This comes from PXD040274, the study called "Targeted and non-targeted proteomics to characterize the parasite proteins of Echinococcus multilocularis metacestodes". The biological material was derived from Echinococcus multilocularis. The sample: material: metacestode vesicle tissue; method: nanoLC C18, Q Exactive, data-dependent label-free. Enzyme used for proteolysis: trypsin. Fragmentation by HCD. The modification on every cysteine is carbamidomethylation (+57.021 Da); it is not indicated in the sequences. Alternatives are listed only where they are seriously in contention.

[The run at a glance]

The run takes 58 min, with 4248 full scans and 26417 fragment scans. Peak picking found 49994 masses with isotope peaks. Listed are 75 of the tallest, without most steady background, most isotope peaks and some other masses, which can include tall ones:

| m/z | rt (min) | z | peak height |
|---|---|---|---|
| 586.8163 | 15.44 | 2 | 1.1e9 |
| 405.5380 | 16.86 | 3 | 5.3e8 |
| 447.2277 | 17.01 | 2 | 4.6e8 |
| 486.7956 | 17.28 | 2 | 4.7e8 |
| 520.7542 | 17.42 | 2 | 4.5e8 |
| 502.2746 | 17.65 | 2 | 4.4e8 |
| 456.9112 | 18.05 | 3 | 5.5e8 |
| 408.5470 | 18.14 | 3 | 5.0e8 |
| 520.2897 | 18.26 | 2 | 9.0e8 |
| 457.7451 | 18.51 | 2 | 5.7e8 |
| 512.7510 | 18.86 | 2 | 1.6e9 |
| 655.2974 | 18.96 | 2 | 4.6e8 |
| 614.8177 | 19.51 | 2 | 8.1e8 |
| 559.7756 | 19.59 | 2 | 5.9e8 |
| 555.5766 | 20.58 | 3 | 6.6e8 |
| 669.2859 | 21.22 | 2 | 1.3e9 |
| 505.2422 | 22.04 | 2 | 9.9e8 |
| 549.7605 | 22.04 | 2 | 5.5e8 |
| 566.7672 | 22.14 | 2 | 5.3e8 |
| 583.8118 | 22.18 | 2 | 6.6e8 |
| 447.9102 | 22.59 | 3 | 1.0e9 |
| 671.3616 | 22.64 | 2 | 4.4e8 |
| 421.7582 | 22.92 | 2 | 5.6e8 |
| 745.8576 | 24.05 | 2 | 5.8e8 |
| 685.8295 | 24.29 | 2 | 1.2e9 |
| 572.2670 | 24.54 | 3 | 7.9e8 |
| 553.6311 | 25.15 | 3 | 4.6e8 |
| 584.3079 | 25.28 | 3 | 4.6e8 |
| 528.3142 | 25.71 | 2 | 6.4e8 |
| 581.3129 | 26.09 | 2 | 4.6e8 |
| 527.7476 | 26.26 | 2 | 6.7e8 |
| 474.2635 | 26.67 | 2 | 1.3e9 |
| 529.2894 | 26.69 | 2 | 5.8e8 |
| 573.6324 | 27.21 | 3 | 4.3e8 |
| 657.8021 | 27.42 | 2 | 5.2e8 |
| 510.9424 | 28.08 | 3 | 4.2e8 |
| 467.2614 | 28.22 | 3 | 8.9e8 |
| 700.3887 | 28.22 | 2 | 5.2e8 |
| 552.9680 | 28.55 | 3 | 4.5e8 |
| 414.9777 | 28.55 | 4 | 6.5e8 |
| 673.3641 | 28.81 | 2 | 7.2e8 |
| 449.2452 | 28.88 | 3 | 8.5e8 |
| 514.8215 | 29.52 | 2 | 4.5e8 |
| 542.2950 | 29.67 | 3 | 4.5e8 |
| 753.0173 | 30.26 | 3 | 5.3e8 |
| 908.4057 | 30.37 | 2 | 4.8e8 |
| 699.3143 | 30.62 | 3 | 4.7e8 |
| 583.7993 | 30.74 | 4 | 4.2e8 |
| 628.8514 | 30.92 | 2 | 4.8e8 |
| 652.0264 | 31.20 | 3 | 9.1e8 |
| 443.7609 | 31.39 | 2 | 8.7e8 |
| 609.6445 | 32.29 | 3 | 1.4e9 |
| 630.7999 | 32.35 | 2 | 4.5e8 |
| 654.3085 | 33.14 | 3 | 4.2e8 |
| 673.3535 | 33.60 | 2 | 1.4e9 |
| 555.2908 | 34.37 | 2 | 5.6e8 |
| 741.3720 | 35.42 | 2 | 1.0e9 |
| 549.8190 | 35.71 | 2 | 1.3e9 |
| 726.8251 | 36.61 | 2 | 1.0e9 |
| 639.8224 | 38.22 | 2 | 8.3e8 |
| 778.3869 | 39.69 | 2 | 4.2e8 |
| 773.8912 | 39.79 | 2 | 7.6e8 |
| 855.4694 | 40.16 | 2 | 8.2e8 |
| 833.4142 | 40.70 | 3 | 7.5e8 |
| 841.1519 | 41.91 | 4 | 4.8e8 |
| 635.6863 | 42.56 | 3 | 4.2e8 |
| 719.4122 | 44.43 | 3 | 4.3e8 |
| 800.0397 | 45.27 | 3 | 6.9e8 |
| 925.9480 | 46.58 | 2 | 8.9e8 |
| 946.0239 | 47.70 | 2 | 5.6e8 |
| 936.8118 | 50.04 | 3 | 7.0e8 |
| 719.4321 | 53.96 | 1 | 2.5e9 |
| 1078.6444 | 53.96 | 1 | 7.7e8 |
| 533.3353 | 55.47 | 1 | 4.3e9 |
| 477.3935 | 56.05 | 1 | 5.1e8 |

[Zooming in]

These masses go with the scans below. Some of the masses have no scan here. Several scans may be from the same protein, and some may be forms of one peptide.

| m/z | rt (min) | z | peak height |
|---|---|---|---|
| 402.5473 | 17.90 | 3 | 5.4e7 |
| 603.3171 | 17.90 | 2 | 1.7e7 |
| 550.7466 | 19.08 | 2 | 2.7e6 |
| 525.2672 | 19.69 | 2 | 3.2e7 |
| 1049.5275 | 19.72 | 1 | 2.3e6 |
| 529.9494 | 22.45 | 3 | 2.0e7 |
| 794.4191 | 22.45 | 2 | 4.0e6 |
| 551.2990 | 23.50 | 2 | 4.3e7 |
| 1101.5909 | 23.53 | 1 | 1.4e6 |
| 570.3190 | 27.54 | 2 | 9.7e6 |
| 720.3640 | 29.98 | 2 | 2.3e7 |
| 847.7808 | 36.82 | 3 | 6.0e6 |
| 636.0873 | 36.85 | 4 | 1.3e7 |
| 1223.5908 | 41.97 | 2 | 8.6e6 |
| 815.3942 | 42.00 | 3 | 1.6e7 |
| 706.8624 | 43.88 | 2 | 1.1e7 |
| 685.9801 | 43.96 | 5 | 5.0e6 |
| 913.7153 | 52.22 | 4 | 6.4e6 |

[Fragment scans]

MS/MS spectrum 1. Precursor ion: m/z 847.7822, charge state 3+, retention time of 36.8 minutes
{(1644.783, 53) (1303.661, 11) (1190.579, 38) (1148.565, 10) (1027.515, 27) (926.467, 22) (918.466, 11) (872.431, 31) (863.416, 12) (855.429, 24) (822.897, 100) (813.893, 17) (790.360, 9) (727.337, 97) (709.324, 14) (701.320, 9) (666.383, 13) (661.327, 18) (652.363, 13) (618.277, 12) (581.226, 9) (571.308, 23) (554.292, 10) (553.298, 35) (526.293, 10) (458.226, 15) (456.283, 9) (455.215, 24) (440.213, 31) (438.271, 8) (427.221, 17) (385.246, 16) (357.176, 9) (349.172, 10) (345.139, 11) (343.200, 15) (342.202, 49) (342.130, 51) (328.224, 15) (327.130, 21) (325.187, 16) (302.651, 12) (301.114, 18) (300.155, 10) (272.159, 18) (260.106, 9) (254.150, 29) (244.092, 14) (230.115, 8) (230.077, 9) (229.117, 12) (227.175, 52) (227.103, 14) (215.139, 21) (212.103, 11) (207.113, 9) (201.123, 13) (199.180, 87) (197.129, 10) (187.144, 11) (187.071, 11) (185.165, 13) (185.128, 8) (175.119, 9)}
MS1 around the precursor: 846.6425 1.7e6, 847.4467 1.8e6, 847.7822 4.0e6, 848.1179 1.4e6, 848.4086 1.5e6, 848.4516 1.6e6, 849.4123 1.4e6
Top candidate: LLDAGTLLVPEDIYTAKPGSHSDK isolated at M+1
Confidence: very strong
Close rivals: nothing close
From: Fimbrin (EmuJ_000786800, A0A068Y664)
Fragment assignments: 187.07 (internal-DA) | 187.14 (internal-TL-CO) | 197.13 (internal-VP) | 199.18 (a2) | 201.12 (internal-LD-CO) | 212.10 (internal-AGT-H2O) | 215.14 (internal-TL) | 227.10 (internal-PE) | 227.18 (b2) | 229.12 (internal-LD) | 230.12 (internal-AGT) | 244.09 (internal-DAG) | 254.15 (internal-GTL-H2O) | 272.16 (internal-GTL) | 300.16 (internal-LDA) | 328.22 (internal-TLL) | 342.13 (internal-PED) | 342.20 (b3) | 343.20 (internal-AGTL) | 345.14 (internal-DAGT) | 349.17 (y3) | 357.18 (internal-LDAG) | 385.25 (internal-GTLL) | 455.22 (internal-PEDI) | 553.30 (b6-H2O) | 571.31 (b6) | 618.28 (internal-PEDIY) | 666.38 (b7-H2O) | 709.32 (y7-H2O) | 727.34 (y7) | 813.89 (y15-H2O++) | 822.90 (y15++) | 855.43 (y8) | 872.43 (y16++) | 926.47 (y9) | 1027.52 (y10) | 1148.57 (y22-H2O++) | 1190.58 (y11) | 1303.66 (y12) | 1644.78 (y15)

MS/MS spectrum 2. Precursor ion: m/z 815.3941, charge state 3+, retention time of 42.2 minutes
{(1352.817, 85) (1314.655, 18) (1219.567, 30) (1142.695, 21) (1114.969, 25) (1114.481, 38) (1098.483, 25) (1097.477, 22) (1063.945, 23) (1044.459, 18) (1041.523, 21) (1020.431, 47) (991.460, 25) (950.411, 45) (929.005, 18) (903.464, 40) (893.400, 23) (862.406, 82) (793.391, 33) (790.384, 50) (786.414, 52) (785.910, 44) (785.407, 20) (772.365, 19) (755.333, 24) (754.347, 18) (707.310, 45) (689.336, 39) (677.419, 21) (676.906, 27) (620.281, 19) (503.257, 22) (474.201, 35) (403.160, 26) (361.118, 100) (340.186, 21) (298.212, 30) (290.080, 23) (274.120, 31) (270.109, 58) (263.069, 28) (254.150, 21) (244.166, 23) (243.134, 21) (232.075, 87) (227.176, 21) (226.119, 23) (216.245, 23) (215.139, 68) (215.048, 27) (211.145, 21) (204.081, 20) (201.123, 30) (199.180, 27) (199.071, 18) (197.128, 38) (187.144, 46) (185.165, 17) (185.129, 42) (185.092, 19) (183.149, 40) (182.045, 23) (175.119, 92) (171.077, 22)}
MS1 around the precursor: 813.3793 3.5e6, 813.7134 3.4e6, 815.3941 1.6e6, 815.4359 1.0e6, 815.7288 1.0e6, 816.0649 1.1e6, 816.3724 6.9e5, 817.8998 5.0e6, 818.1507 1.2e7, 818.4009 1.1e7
Top candidate: QASGVGSNAPIEDSDILTWVNDR
Confidence: strong
Close rivals: nothing close
From: Fimbrin (EmuJ_000786800, A0A068Y664)
Fragment assignments: 175.12 (y1) | 270.11 (b3-NH3) | 503.26 (y4) | 689.34 (y5) | 754.35 (b9-H2O) | 755.33 (b9-NH3) | 772.37 (b9) | 790.38 (y6) | 903.46 (y7)

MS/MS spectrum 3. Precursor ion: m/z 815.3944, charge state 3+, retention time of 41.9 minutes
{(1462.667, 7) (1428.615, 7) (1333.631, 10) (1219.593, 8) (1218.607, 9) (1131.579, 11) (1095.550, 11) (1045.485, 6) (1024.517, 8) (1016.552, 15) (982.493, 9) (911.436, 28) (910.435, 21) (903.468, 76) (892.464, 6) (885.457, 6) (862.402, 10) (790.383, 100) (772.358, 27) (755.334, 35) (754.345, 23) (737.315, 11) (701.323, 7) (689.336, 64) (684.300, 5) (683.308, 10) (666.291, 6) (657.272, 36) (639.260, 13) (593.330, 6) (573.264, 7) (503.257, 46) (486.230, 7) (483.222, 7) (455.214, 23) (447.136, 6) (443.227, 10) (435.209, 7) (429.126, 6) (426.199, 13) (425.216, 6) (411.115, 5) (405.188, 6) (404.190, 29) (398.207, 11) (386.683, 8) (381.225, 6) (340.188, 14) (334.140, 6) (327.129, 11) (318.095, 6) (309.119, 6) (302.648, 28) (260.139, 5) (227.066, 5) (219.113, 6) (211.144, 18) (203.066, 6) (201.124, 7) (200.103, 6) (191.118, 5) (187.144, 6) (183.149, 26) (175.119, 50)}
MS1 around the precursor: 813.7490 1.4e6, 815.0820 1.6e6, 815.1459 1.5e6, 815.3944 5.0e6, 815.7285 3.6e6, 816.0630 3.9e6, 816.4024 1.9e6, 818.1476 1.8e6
Same precursor as scan 2 and at about the same time. Shared peaks include scan 2's b9, y1, y4, y5, y6 and y7.
Top candidate: QASGVGSNAPIEDSDILTWVNDR
Confidence: very strong
Close rivals: nothing close
From: Fimbrin (EmuJ_000786800, A0A068Y664)
Fragment assignments: 175.12 (y1) | 183.15 (internal-PI-CO) | 200.10 (b2) | 203.07 (internal-DS) | 211.14 (internal-PI) | 318.10 (internal-DSD) | 327.13 (b4-NH3) | 340.19 (internal-PIE) | 404.19 (y3) | 425.22 (b5-H2O) | 426.20 (b5-NH3) | 443.23 (b5) | 447.14 (internal-EDSD) | 455.21 (internal-PIED) | 483.22 (b6-NH3) | 486.23 (y4-NH3) | 503.26 (y4) | 657.27 (internal-PIEDSD) | 683.31 (b8-H2O) | 684.30 (b8-NH3) | 689.34 (y5) | 701.32 (b8) | 754.35 (b9-H2O) | 755.33 (b9-NH3) | 772.36 (b9) | 790.38 (y6) | 885.46 (y7-H2O) | 903.47 (y7) | 982.49 (b11) | 1016.55 (y8) | 1131.58 (y9) | 1218.61 (y10) | 1333.63 (y11) | 1428.62 (b15) | 1462.67 (y12)

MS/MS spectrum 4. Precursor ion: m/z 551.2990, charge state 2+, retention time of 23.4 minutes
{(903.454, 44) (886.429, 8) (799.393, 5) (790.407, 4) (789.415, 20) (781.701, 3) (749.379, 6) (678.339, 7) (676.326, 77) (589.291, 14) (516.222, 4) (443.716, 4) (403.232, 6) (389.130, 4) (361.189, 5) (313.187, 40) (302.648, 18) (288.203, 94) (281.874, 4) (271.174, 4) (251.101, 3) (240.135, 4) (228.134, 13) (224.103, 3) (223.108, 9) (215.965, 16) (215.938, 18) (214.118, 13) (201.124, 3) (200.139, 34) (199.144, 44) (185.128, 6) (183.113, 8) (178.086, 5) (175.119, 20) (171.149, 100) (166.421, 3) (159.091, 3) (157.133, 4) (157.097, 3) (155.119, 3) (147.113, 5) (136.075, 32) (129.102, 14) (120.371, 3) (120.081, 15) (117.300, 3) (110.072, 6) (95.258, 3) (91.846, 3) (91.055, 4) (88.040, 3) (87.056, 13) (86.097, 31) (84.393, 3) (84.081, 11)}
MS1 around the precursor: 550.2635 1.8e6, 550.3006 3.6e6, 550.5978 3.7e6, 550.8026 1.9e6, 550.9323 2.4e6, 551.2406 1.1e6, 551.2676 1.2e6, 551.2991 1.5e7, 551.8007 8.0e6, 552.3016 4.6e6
Top candidate: VVNISGEDIR
Confidence: very strong
Close rivals: nothing close
From: Fimbrin (EmuJ_000786800, A0A068Y664)
Fragment assignments: 86.10 (Imm-L/I) | 87.06 (Imm-N) | 88.04 (Imm-D) | 171.15 (a2) | 175.12 (y1) | 183.11 (internal-IS-H2O) | 199.14 (b2) | 200.14 (internal-NI-CO) | 201.12 (internal-IS) | 214.12 (internal-VN) | 228.13 (internal-NI) | 271.17 (y2-NH3) | 288.20 (y2) | 313.19 (b3) | 389.13 (internal-SGED) | 403.23 (y3) | 443.72 (y8-NH3++) | 589.29 (y5) | 676.33 (y6) | 789.42 (y7) | 886.43 (y8-NH3) | 903.45 (y8)

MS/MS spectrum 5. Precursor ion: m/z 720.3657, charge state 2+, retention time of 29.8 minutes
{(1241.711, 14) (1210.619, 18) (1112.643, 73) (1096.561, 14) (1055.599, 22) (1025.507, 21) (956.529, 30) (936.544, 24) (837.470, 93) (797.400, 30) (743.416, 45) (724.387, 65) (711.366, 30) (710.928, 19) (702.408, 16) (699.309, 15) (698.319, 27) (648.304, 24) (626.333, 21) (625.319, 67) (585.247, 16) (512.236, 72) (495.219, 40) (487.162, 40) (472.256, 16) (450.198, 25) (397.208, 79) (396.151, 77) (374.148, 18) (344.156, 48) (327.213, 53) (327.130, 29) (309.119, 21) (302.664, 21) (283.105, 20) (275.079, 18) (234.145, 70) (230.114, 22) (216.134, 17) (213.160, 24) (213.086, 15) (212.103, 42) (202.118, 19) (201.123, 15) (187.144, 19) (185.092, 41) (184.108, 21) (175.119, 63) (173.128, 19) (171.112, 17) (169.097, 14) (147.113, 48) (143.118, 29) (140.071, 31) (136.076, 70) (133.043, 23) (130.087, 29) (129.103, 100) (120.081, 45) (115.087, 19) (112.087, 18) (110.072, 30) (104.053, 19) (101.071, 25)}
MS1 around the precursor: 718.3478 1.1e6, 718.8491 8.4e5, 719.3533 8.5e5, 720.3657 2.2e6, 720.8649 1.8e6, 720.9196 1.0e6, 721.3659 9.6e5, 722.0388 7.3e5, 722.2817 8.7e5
Top candidate: QTNCVLVIDYSK
Confidence: very strong
Close rivals: nothing close
From: Fimbrin (EmuJ_000786800, A0A068Y664)
Fragment assignments: 101.07 (a1) | 129.10 (y1-H2O) | 130.09 (y1-NH3) | 133.04 (Imm-C(cam)) | 136.08 (Imm-Y) | 147.11 (y1) | 202.12 (a2) | 212.10 (b2-H2O) | 213.09 (b2-NH3) | 213.16 (internal-VL) | 216.13 (y2-H2O) | 230.11 (b2) | 234.15 (y2) | 275.08 (internal-NC) | 327.13 (b3-NH3) | 344.16 (b3) | 374.15 (internal-NCV) | 397.21 (y3) | 472.26 (internal-CVLV) | 487.16 (b4-NH3) | 512.24 (y4) | 585.25 (b5-H2O) | 625.32 (y5) | 699.31 (b6-NH3) | 724.39 (y6) | 797.40 (b7-H2O) | 837.47 (y7) | 936.54 (y8) | 1025.51 (b9-H2O) | 1096.56 (y9) | 1210.62 (y10)

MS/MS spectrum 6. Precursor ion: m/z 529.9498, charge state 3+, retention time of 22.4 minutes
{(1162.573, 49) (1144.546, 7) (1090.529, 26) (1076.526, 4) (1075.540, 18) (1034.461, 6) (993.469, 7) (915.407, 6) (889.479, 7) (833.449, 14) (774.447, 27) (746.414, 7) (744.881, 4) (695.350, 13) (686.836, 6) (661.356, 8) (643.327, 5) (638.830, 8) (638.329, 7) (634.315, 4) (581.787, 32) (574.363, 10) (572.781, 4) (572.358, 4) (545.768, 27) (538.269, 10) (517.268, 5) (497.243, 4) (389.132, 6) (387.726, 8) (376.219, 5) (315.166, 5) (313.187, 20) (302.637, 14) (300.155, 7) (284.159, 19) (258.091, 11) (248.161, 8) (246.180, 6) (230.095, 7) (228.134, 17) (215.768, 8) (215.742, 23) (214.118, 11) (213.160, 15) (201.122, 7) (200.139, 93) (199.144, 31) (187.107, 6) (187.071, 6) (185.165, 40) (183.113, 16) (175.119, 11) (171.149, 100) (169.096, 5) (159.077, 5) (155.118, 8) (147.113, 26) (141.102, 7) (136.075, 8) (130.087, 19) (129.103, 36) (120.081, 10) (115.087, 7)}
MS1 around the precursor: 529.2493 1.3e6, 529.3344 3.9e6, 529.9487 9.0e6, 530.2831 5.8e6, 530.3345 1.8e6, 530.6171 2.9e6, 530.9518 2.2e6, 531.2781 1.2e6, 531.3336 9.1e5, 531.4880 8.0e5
Against scan 4, this peptide measures about 486.24 Da heavier. Recurring here: that scan's b2 and b3. Moved by the same mass: scan 4's y1 to 661.36 (y6 here), y2 to 774.45 (y7 here), y3 to 889.48 (y8 here), y5 to 1075.54 (y10 here), y6 to 1162.57 (y11 here).
Top candidate: VVNISGEDIREGATK
Confidence: very strong
Close rivals: nothing close
From: Fimbrin (EmuJ_000786800, A0A068Y664)
Fragment assignments: 129.10 (y1-H2O) | 130.09 (y1-NH3) | 147.11 (y1) | 159.08 (internal-GE-CO) | 171.15 (a2) | 183.11 (internal-IS-H2O) | 187.07 (internal-GE) | 199.14 (b2) | 200.14 (internal-NI-CO) | 201.12 (internal-IS) | 214.12 (internal-VN) | 228.13 (internal-NI) | 248.16 (y2) | 313.19 (b3) | 315.17 (internal-NIS) | 376.22 (y4) | 387.73 (y7++) | 389.13 (internal-SGED) | 538.27 (y10++) | 572.78 (y11-H2O++) | 581.79 (y11++) | 638.33 (y12++) | 638.83 (y12++ 13C) | 661.36 (y6) | 686.84 (y13-NH3++) | 695.35 (y13++) | 744.88 (y14++) | 774.45 (y7) | 889.48 (y8) | 1075.54 (y10) | 1144.55 (y11-H2O) | 1162.57 (y11)

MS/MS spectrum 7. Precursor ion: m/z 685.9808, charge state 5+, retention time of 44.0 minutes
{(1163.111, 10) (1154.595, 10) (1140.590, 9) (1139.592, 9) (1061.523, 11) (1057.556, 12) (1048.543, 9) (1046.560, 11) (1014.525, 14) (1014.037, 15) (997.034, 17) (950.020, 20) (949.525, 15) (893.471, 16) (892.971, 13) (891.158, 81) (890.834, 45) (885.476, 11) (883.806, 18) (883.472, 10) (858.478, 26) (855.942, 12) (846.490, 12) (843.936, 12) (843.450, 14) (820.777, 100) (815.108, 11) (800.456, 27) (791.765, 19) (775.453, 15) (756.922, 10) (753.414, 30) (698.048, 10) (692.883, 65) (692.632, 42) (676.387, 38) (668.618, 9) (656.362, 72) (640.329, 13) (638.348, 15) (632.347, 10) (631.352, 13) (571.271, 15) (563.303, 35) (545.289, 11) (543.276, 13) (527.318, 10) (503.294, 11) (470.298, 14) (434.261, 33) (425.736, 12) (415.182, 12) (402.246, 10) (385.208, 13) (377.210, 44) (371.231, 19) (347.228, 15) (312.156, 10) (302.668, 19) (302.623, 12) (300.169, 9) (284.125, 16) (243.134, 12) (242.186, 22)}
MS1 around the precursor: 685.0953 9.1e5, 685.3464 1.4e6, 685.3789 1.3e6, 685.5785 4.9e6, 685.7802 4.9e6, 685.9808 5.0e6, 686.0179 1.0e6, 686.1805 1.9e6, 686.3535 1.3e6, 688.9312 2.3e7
Top candidate: LKEVGEPPISGFRDNALSNSRPIVAVLESISK isolated at M+3
Confidence: very strong
Close rivals: nothing close
From: Fimbrin (EmuJ_000786800, A0A068Y664)
Fragment assignments: 242.19 (b2) | 243.13 (internal-LE) | 284.13 (internal-GEP) | 347.23 (y3) | 371.23 (b3) | 377.21 (b7++) | 415.18 (internal-EVGE) | 425.74 (b8++) | 434.26 (y4) | 470.30 (b4) | 527.32 (b5) | 545.29 (y5-H2O) | 563.30 (y5) | 638.35 (b6-H2O) | 656.36 (b6) | 676.39 (y6) | 753.41 (b7) | 775.45 (y7) | 791.77 (y22+++) | 800.46 (y15++) | 820.78 (y23+++) | 846.49 (y8) | 855.94 (b16++) | 858.48 (y24+++) | 883.47 (b25+++) | 883.81 (b25+++ 13C)

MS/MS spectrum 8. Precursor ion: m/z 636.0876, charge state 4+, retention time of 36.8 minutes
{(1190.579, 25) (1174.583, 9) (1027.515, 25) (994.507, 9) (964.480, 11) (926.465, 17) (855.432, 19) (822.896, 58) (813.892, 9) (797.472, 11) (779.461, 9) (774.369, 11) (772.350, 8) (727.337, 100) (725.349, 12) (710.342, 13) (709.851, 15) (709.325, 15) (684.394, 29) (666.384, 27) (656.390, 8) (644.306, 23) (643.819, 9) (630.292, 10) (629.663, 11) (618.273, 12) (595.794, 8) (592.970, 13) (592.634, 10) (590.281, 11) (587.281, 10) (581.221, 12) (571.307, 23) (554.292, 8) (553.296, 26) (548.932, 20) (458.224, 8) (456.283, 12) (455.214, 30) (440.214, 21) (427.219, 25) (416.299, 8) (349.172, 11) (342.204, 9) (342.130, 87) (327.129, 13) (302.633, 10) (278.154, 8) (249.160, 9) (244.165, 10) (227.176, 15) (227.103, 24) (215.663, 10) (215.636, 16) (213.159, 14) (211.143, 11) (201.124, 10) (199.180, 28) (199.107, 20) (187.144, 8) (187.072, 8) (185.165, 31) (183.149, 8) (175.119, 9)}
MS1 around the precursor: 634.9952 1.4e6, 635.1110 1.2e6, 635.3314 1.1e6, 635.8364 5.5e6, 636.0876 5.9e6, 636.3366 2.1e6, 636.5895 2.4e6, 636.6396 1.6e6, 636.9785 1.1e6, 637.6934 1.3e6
Top candidate: LLDAGTLLVPEDIYTAKPGSHSDK isolated at M+1
Confidence: very strong
Close rivals: nothing close
From: Fimbrin (EmuJ_000786800, A0A068Y664)
Fragment assignments: 185.17 (internal-LV-CO) | 187.07 (internal-DA) | 199.11 (internal-PE-CO) | 199.18 (a2) | 213.16 (internal-LV) | 227.10 (internal-PE) | 227.18 (b2) | 342.13 (internal-PED) | 342.20 (b3) | 349.17 (y3) | 455.21 (internal-PEDI) | 548.93 (y15+++) | 553.30 (b6-H2O) | 571.31 (b6) | 587.28 (y11-NH3++) | 595.79 (y11++) | 618.27 (internal-PEDIY) | 630.29 (y6) | 643.82 (y12-NH3++) | 666.38 (b7-H2O) | 684.39 (b7) | 709.33 (y7-H2O) | 709.85 (y13++) | 727.34 (y7) | 774.37 (y14++) | 779.46 (b8-H2O) | 797.47 (b8) | 813.89 (y15-H2O++) | 822.90 (y15++) | 855.43 (y8) | 926.47 (y9) | 1027.52 (y10) | 1190.58 (y11)

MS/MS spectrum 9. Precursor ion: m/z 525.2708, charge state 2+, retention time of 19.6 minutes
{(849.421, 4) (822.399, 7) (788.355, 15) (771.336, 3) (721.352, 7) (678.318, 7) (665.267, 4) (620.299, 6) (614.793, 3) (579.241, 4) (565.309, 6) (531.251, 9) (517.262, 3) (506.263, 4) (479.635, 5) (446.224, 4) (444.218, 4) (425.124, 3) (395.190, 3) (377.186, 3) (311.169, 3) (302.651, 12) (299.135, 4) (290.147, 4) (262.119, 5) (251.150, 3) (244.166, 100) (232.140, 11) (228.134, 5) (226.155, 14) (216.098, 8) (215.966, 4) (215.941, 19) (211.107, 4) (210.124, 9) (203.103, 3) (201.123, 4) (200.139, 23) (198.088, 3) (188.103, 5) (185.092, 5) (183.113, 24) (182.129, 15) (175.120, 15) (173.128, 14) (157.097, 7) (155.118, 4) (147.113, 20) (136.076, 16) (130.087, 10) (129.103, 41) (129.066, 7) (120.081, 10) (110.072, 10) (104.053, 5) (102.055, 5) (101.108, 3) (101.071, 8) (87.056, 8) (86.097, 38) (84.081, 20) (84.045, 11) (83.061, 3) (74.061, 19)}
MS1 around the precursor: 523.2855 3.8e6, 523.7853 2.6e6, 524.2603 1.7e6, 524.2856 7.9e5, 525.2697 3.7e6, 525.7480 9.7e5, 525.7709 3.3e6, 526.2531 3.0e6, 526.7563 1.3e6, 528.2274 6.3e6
Top candidate: QVTTNFDPK
Confidence: strong
Close rivals: nothing close
From: Fimbrin (EmuJ_000786800, A0A068Y664)
Fragment assignments: 74.06 (Imm-T) | 84.05 (Imm-Q-NH3) | 84.08 (Imm-K-NH3) | 87.06 (Imm-N) | 101.07 (a1) | 101.11 (Imm-K) | 120.08 (Imm-F) | 129.10 (y1-H2O) | 130.09 (y1-NH3) | 147.11 (y1) | 200.14 (a2) | 210.12 (b2-H2O) | 211.11 (b2-NH3) | 226.16 (y2-H2O) | 228.13 (b2) | 244.17 (y2) | 311.17 (b3-H2O) | 506.26 (y4) | 620.30 (y5) | 721.35 (y6) | 788.36 (b7-H2O) | 822.40 (y7)

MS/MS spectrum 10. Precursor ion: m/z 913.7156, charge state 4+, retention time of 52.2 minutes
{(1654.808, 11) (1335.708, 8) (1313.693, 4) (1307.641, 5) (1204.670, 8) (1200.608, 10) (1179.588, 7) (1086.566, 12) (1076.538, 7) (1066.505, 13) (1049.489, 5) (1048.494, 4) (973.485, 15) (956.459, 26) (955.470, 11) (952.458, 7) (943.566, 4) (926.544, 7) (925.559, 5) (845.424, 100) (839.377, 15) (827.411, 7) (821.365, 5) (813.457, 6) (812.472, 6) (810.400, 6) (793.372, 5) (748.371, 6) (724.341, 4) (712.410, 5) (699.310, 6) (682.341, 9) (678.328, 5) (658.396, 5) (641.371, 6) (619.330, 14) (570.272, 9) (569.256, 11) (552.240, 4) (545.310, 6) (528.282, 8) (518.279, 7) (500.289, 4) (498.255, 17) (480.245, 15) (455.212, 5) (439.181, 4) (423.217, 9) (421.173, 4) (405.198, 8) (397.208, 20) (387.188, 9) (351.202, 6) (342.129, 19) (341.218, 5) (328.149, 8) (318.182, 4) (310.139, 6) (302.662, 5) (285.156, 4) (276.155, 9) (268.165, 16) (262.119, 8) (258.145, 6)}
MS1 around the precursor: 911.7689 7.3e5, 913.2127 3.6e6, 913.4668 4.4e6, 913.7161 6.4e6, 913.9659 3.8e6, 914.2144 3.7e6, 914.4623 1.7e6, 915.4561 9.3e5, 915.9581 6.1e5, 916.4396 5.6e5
Top candidate: LNLGFIATLFNMYPGLETPEDLNIQPETLEEK isolated at M+2
Confidence: very strong
Close rivals: nothing close
From: Fimbrin (EmuJ_000786800, A0A068Y664)
Fragment assignments: 258.15 (y2-H2O) | 262.12 (internal-FN) | 268.17 (internal-PGL) | 276.16 (y2) | 285.16 (internal-NLG) | 310.14 (internal-ETP-H2O) | 318.18 (internal-LGF) | 328.15 (internal-ETP) | 341.22 (b3) | 342.13 (internal-PED) | 387.19 (y3-H2O) | 397.21 (internal-PGLE) | 405.20 (y3) | 423.22 (y7++) | 455.21 (internal-PEDL) | 498.26 (internal-PGLET) | 518.28 (y4) | 528.28 (b5-NH3) | 545.31 (b5) | 569.26 (internal-PEDLN) | 619.33 (y5) | 641.37 (b6-NH3) | 658.40 (b6) | 682.34 (internal-PEDLNI) | 712.41 (b7-NH3) | 748.37 (y6) | 812.47 (b8-H2O) | 813.46 (b8-NH3) | 827.41 (y7-H2O) | 845.42 (y7) | 925.56 (b9-H2O) | 926.54 (b9-NH3) | 943.57 (b9) | 955.47 (y8-H2O) | 956.46 (y8-NH3) | 973.49 (y8) | 1076.54 (y19++) | 1086.57 (y9) | 1200.61 (y10) | 1204.67 (b11) | 1313.69 (y11) | 1335.71 (b12) | 1654.81 (y14)

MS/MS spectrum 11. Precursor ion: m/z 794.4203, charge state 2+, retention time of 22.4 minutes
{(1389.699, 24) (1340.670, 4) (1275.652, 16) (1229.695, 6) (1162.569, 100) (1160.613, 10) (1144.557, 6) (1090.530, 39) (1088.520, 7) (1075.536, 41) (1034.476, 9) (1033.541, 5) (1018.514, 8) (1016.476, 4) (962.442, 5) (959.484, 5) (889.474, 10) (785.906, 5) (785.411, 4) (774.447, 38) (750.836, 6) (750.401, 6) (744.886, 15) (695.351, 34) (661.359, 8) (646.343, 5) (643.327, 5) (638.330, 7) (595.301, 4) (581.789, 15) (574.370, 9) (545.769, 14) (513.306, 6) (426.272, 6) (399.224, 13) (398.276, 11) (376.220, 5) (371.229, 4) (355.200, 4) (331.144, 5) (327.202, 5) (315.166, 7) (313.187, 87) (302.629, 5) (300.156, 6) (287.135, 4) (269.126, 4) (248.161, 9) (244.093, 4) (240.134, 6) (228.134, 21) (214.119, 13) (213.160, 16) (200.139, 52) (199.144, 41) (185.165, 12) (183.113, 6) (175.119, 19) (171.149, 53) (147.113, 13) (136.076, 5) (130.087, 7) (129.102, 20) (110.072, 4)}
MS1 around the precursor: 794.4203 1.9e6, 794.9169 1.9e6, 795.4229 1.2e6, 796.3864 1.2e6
Same neutral mass as scan 6, in a different charge state and at about the same time. The peaks in common include scan 6's y7, y8, y10, y11, y11++, y12++, y13++ and y14++.
Top candidate: VVNISGEDIREGATK
Confidence: very strong
Close rivals: nothing close
From: Fimbrin (EmuJ_000786800, A0A068Y664)
Fragment assignments: 129.10 (y1-H2O) | 130.09 (y1-NH3) | 147.11 (y1) | 171.15 (a2) | 199.14 (b2) | 200.14 (internal-NI-CO) | 214.12 (internal-VN) | 228.13 (internal-NI) | 248.16 (y2) | 313.19 (b3) | 315.17 (internal-NIS) | 327.20 (internal-VNI) | 376.22 (y4) | 398.28 (a4) | 426.27 (b4) | 513.31 (b5) | 581.79 (y11++) | 638.33 (y12++) | 661.36 (y6) | 695.35 (y13++) | 744.89 (y14++) | 774.45 (y7) | 785.41 (precursor-H2O++) | 785.91 (precursor-NH3++) | 889.47 (y8) | 1018.51 (y9) | 1075.54 (y10) | 1144.56 (y11-H2O) | 1162.57 (y11) | 1275.65 (y12) | 1340.67 (b13) | 1389.70 (y13)

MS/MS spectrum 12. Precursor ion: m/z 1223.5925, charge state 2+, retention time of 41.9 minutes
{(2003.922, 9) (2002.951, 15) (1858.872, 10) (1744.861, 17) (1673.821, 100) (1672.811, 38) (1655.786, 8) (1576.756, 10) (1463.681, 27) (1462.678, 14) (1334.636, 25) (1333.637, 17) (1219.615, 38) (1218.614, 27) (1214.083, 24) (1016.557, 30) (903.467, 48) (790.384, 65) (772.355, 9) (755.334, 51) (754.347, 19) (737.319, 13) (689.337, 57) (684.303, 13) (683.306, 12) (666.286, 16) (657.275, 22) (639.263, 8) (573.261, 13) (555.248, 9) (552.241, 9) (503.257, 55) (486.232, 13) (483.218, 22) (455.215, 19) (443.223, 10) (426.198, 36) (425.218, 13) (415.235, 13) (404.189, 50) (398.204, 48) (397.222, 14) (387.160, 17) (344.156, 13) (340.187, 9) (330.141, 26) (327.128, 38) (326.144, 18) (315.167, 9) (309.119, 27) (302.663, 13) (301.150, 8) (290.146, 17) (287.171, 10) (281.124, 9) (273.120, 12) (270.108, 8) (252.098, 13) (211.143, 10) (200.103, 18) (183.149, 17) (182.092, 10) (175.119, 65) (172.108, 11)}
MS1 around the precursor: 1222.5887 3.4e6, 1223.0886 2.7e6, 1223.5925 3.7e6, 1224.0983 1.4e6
Top candidate: QASGVGSNAPIEDSDILTWVNDR isolated at M+2
Confidence: very strong
Close rivals: nothing close
From: Fimbrin (EmuJ_000786800, A0A068Y664)
Fragment assignments: 172.11 (a2) | 175.12 (y1) | 182.09 (b2-H2O) | 183.15 (internal-PI-CO) | 200.10 (b2) | 211.14 (internal-PI) | 270.11 (b3-NH3) | 273.12 (y2-NH3) | 290.15 (y2) | 301.15 (internal-SGVG) | 315.17 (internal-ASGV) | 326.14 (b4-H2O) | 327.13 (b4-NH3) | 330.14 (internal-GSNA) | 340.19 (internal-PIE) | 344.16 (b4) | 387.16 (y3-NH3) | 404.19 (y3) | 425.22 (b5-H2O) | 426.20 (b5-NH3) | 443.22 (b5) | 455.22 (internal-PIED) | 483.22 (b6-NH3) | 486.23 (y4-NH3) | 503.26 (y4) | 657.28 (internal-PIEDSD) | 683.31 (b8-H2O) | 684.30 (b8-H2O 13C) | 689.34 (y5) | 754.35 (b9-H2O) | 755.33 (b9-NH3) | 772.36 (b9) | 790.38 (y6) | 903.47 (y7) | 1016.56 (y8) | 1214.08 (precursor-NH3++) | 1218.61 (y10) | 1219.62 (y10 13C) | 1333.64 (y11) | 1334.64 (y11 13C) | 1462.68 (y12) | 1463.68 (y12 13C) | 1655.79 (y14-NH3) | 1672.81 (y14) | 1673.82 (y14 13C)

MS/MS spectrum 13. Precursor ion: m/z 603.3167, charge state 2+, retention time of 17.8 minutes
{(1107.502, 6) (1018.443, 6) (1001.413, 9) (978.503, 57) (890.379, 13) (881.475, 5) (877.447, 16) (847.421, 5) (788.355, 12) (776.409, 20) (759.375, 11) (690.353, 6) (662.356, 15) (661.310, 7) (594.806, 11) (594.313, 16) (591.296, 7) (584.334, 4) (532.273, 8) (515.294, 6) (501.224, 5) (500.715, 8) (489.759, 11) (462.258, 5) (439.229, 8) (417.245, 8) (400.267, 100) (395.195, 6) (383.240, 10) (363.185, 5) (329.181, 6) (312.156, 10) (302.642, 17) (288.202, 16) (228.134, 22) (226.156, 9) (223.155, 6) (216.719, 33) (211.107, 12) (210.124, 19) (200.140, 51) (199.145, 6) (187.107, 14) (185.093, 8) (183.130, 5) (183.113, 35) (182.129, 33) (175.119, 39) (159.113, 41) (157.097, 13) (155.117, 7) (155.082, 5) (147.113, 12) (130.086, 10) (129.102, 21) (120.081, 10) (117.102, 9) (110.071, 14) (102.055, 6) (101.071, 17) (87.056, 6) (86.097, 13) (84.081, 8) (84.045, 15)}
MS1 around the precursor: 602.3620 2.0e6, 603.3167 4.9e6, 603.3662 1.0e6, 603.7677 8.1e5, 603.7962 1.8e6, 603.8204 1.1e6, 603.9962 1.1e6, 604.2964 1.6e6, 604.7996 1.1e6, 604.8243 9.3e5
Compared with scan 9, the neutral mass is about 156.09 Da heavier. The peaks in common include that scan's b2. Shifted by that mass: scan 9's y2 to 400.27 (y3 here), y4 to 662.36 (y5 here), y5 to 776.41 (y6 here), y6 to 877.45 (y7 here), y7 to 978.50 (y8 here).
Top candidate: QVTTNFDPKR
Confidence: very strong
Close rivals: nothing close
From: Fimbrin (EmuJ_000786800, A0A068Y664)
Fragment assignments: 84.05 (Imm-Q-NH3) | 84.08 (Imm-K-NH3) | 87.06 (Imm-N) | 101.07 (a1) | 120.08 (Imm-F) | 175.12 (y1) | 200.14 (a2) | 210.12 (b2-H2O) | 211.11 (b2-NH3) | 226.16 (internal-PK) | 228.13 (b2) | 312.16 (b3-NH3) | 329.18 (b3) | 383.24 (y3-NH3) | 400.27 (y3) | 439.23 (y7++) | 489.76 (y8++) | 515.29 (y4) | 594.31 (precursor-H2O++) | 594.81 (precursor-NH3++) | 662.36 (y5) | 759.38 (y6-NH3) | 776.41 (y6) | 788.36 (b7-H2O) | 877.45 (y7) | 978.50 (y8)

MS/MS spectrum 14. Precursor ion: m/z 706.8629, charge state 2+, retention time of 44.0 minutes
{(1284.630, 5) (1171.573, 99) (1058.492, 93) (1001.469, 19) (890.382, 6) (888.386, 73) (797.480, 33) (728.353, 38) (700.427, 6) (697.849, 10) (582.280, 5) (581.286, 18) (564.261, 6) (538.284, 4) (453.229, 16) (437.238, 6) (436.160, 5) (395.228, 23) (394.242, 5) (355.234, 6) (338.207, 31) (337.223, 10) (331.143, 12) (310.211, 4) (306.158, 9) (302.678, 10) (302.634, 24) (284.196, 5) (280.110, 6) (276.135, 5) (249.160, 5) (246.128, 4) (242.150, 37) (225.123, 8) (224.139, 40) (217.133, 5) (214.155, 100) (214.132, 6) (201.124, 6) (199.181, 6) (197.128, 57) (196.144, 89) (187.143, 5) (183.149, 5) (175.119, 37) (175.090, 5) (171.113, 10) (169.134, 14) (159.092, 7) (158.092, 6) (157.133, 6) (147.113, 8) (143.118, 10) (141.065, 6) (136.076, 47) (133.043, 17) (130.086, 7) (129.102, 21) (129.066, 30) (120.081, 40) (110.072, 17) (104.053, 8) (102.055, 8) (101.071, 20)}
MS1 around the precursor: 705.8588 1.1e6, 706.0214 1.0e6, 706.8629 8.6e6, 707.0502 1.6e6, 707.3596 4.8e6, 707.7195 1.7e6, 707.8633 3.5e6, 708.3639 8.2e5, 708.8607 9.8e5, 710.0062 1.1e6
Top candidate: QILGLCFQFMR
Confidence: very strong
Close rivals: nothing close
From: Fimbrin (EmuJ_000786800, A0A068Y664)
Fragment assignments: 101.07 (a1) | 104.05 (Imm-M) | 120.08 (Imm-F) | 133.04 (Imm-C(cam)) | 143.12 (internal-LG-CO) | 158.09 (y1-NH3) | 171.11 (internal-LG) | 175.12 (y1) | 214.16 (a2) | 224.14 (b2-H2O) | 225.12 (b2-NH3) | 242.15 (b2) | 276.14 (internal-FQ) | 284.20 (internal-ILG) | 306.16 (y2) | 331.14 (internal-GLC) | 337.22 (b3-H2O) | 338.21 (b3-NH3) | 355.23 (b3) | 394.24 (b4-H2O) | 395.23 (b4-NH3) | 453.23 (y3) | 564.26 (y4-NH3) | 581.29 (y4) | 728.35 (y5) | 888.39 (y6) | 1001.47 (y7) | 1058.49 (y8) | 1171.57 (y9)

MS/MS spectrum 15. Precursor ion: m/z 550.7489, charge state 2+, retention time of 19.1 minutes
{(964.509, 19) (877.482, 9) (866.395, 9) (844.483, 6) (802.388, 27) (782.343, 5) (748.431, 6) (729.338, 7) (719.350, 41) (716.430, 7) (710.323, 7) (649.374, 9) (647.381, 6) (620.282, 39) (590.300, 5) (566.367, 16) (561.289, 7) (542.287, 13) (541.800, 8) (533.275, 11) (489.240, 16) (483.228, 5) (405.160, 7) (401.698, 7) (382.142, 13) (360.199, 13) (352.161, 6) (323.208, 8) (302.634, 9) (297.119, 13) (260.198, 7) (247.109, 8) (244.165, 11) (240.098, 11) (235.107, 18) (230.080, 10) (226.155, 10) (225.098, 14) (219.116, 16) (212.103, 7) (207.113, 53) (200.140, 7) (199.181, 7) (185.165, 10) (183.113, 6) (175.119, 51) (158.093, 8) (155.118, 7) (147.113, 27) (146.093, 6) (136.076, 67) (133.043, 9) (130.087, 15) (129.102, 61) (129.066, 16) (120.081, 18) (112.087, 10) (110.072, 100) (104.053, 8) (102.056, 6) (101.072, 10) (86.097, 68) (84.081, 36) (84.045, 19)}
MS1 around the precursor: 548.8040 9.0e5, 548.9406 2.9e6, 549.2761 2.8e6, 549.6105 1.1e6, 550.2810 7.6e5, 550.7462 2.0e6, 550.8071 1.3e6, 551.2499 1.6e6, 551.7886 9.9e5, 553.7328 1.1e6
Top candidate: AYM[Oxidation]VMENAR
Confidence: very strong
Close rivals: nothing close
From: Fimbrin (EmuJ_000786800, A0A068Y664)
Fragment assignments: 84.05 (Imm-E-H2O) | 102.06 (Imm-E) | 104.05 (Imm-M) | 112.09 (Imm-R-NH3) | 136.08 (Imm-Y) | 158.09 (y1-NH3) | 175.12 (y1) | 207.11 (a2) | 235.11 (b2) | 360.20 (y3) | 382.14 (b3) | 489.24 (y4) | 620.28 (y5) | 719.35 (y6) | 802.39 (y7-CH4SO) | 866.40 (y7)

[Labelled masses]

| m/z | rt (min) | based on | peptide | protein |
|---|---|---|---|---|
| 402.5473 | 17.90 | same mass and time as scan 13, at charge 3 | QVTTNFDPKR | Fimbrin (A0A068Y664) |
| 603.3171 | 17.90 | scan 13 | QVTTNFDPKR | Fimbrin (A0A068Y664) |
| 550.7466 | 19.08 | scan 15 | AYM[Oxidation]VMENAR | Fimbrin (A0A068Y664) |
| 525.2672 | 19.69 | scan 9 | QVTTNFDPK | Fimbrin (A0A068Y664) |
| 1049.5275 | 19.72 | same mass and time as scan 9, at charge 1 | QVTTNFDPK | Fimbrin (A0A068Y664) |
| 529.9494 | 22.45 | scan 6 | VVNISGEDIREGATK | Fimbrin (A0A068Y664) |
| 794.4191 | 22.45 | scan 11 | VVNISGEDIREGATK | Fimbrin (A0A068Y664) |
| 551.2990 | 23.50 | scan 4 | VVNISGEDIR | Fimbrin (A0A068Y664) |
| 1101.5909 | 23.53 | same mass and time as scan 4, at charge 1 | VVNISGEDIR | Fimbrin (A0A068Y664) |
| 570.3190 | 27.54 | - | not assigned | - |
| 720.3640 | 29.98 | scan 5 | QTNCVLVIDYSK | Fimbrin (A0A068Y664) |
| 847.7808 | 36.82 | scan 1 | LLDAGTLLVPEDIYTAKPGSHSDK isolated at M+1 | Fimbrin (A0A068Y664) |
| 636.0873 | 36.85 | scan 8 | LLDAGTLLVPEDIYTAKPGSHSDK isolated at M+1 | Fimbrin (A0A068Y664) |
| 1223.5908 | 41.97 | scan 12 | QASGVGSNAPIEDSDILTWVNDR isolated at M+2 | Fimbrin (A0A068Y664) |
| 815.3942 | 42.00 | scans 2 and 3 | QASGVGSNAPIEDSDILTWVNDR | Fimbrin (A0A068Y664) |
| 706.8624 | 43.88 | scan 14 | QILGLCFQFMR | Fimbrin (A0A068Y664) |
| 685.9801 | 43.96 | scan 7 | LKEVGEPPISGFRDNALSNSRPIVAVLESISK isolated at M+3 | Fimbrin (A0A068Y664) |
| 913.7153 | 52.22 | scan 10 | LNLGFIATLFNMYPGLETPEDLNIQPETLEEK isolated at M+2 | Fimbrin (A0A068Y664) |

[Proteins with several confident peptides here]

- Scans 1, 2, 3, 4, 5, 6, 7, 8, 9, 10, 11, 12, 13, 14 and 15: 11 peptides of Fimbrin (EmuJ_000786800, A0A068Y664). These scans cover residues 325-389, 433-442, 448-459, 465-490 and 499-553 of its 618 residues.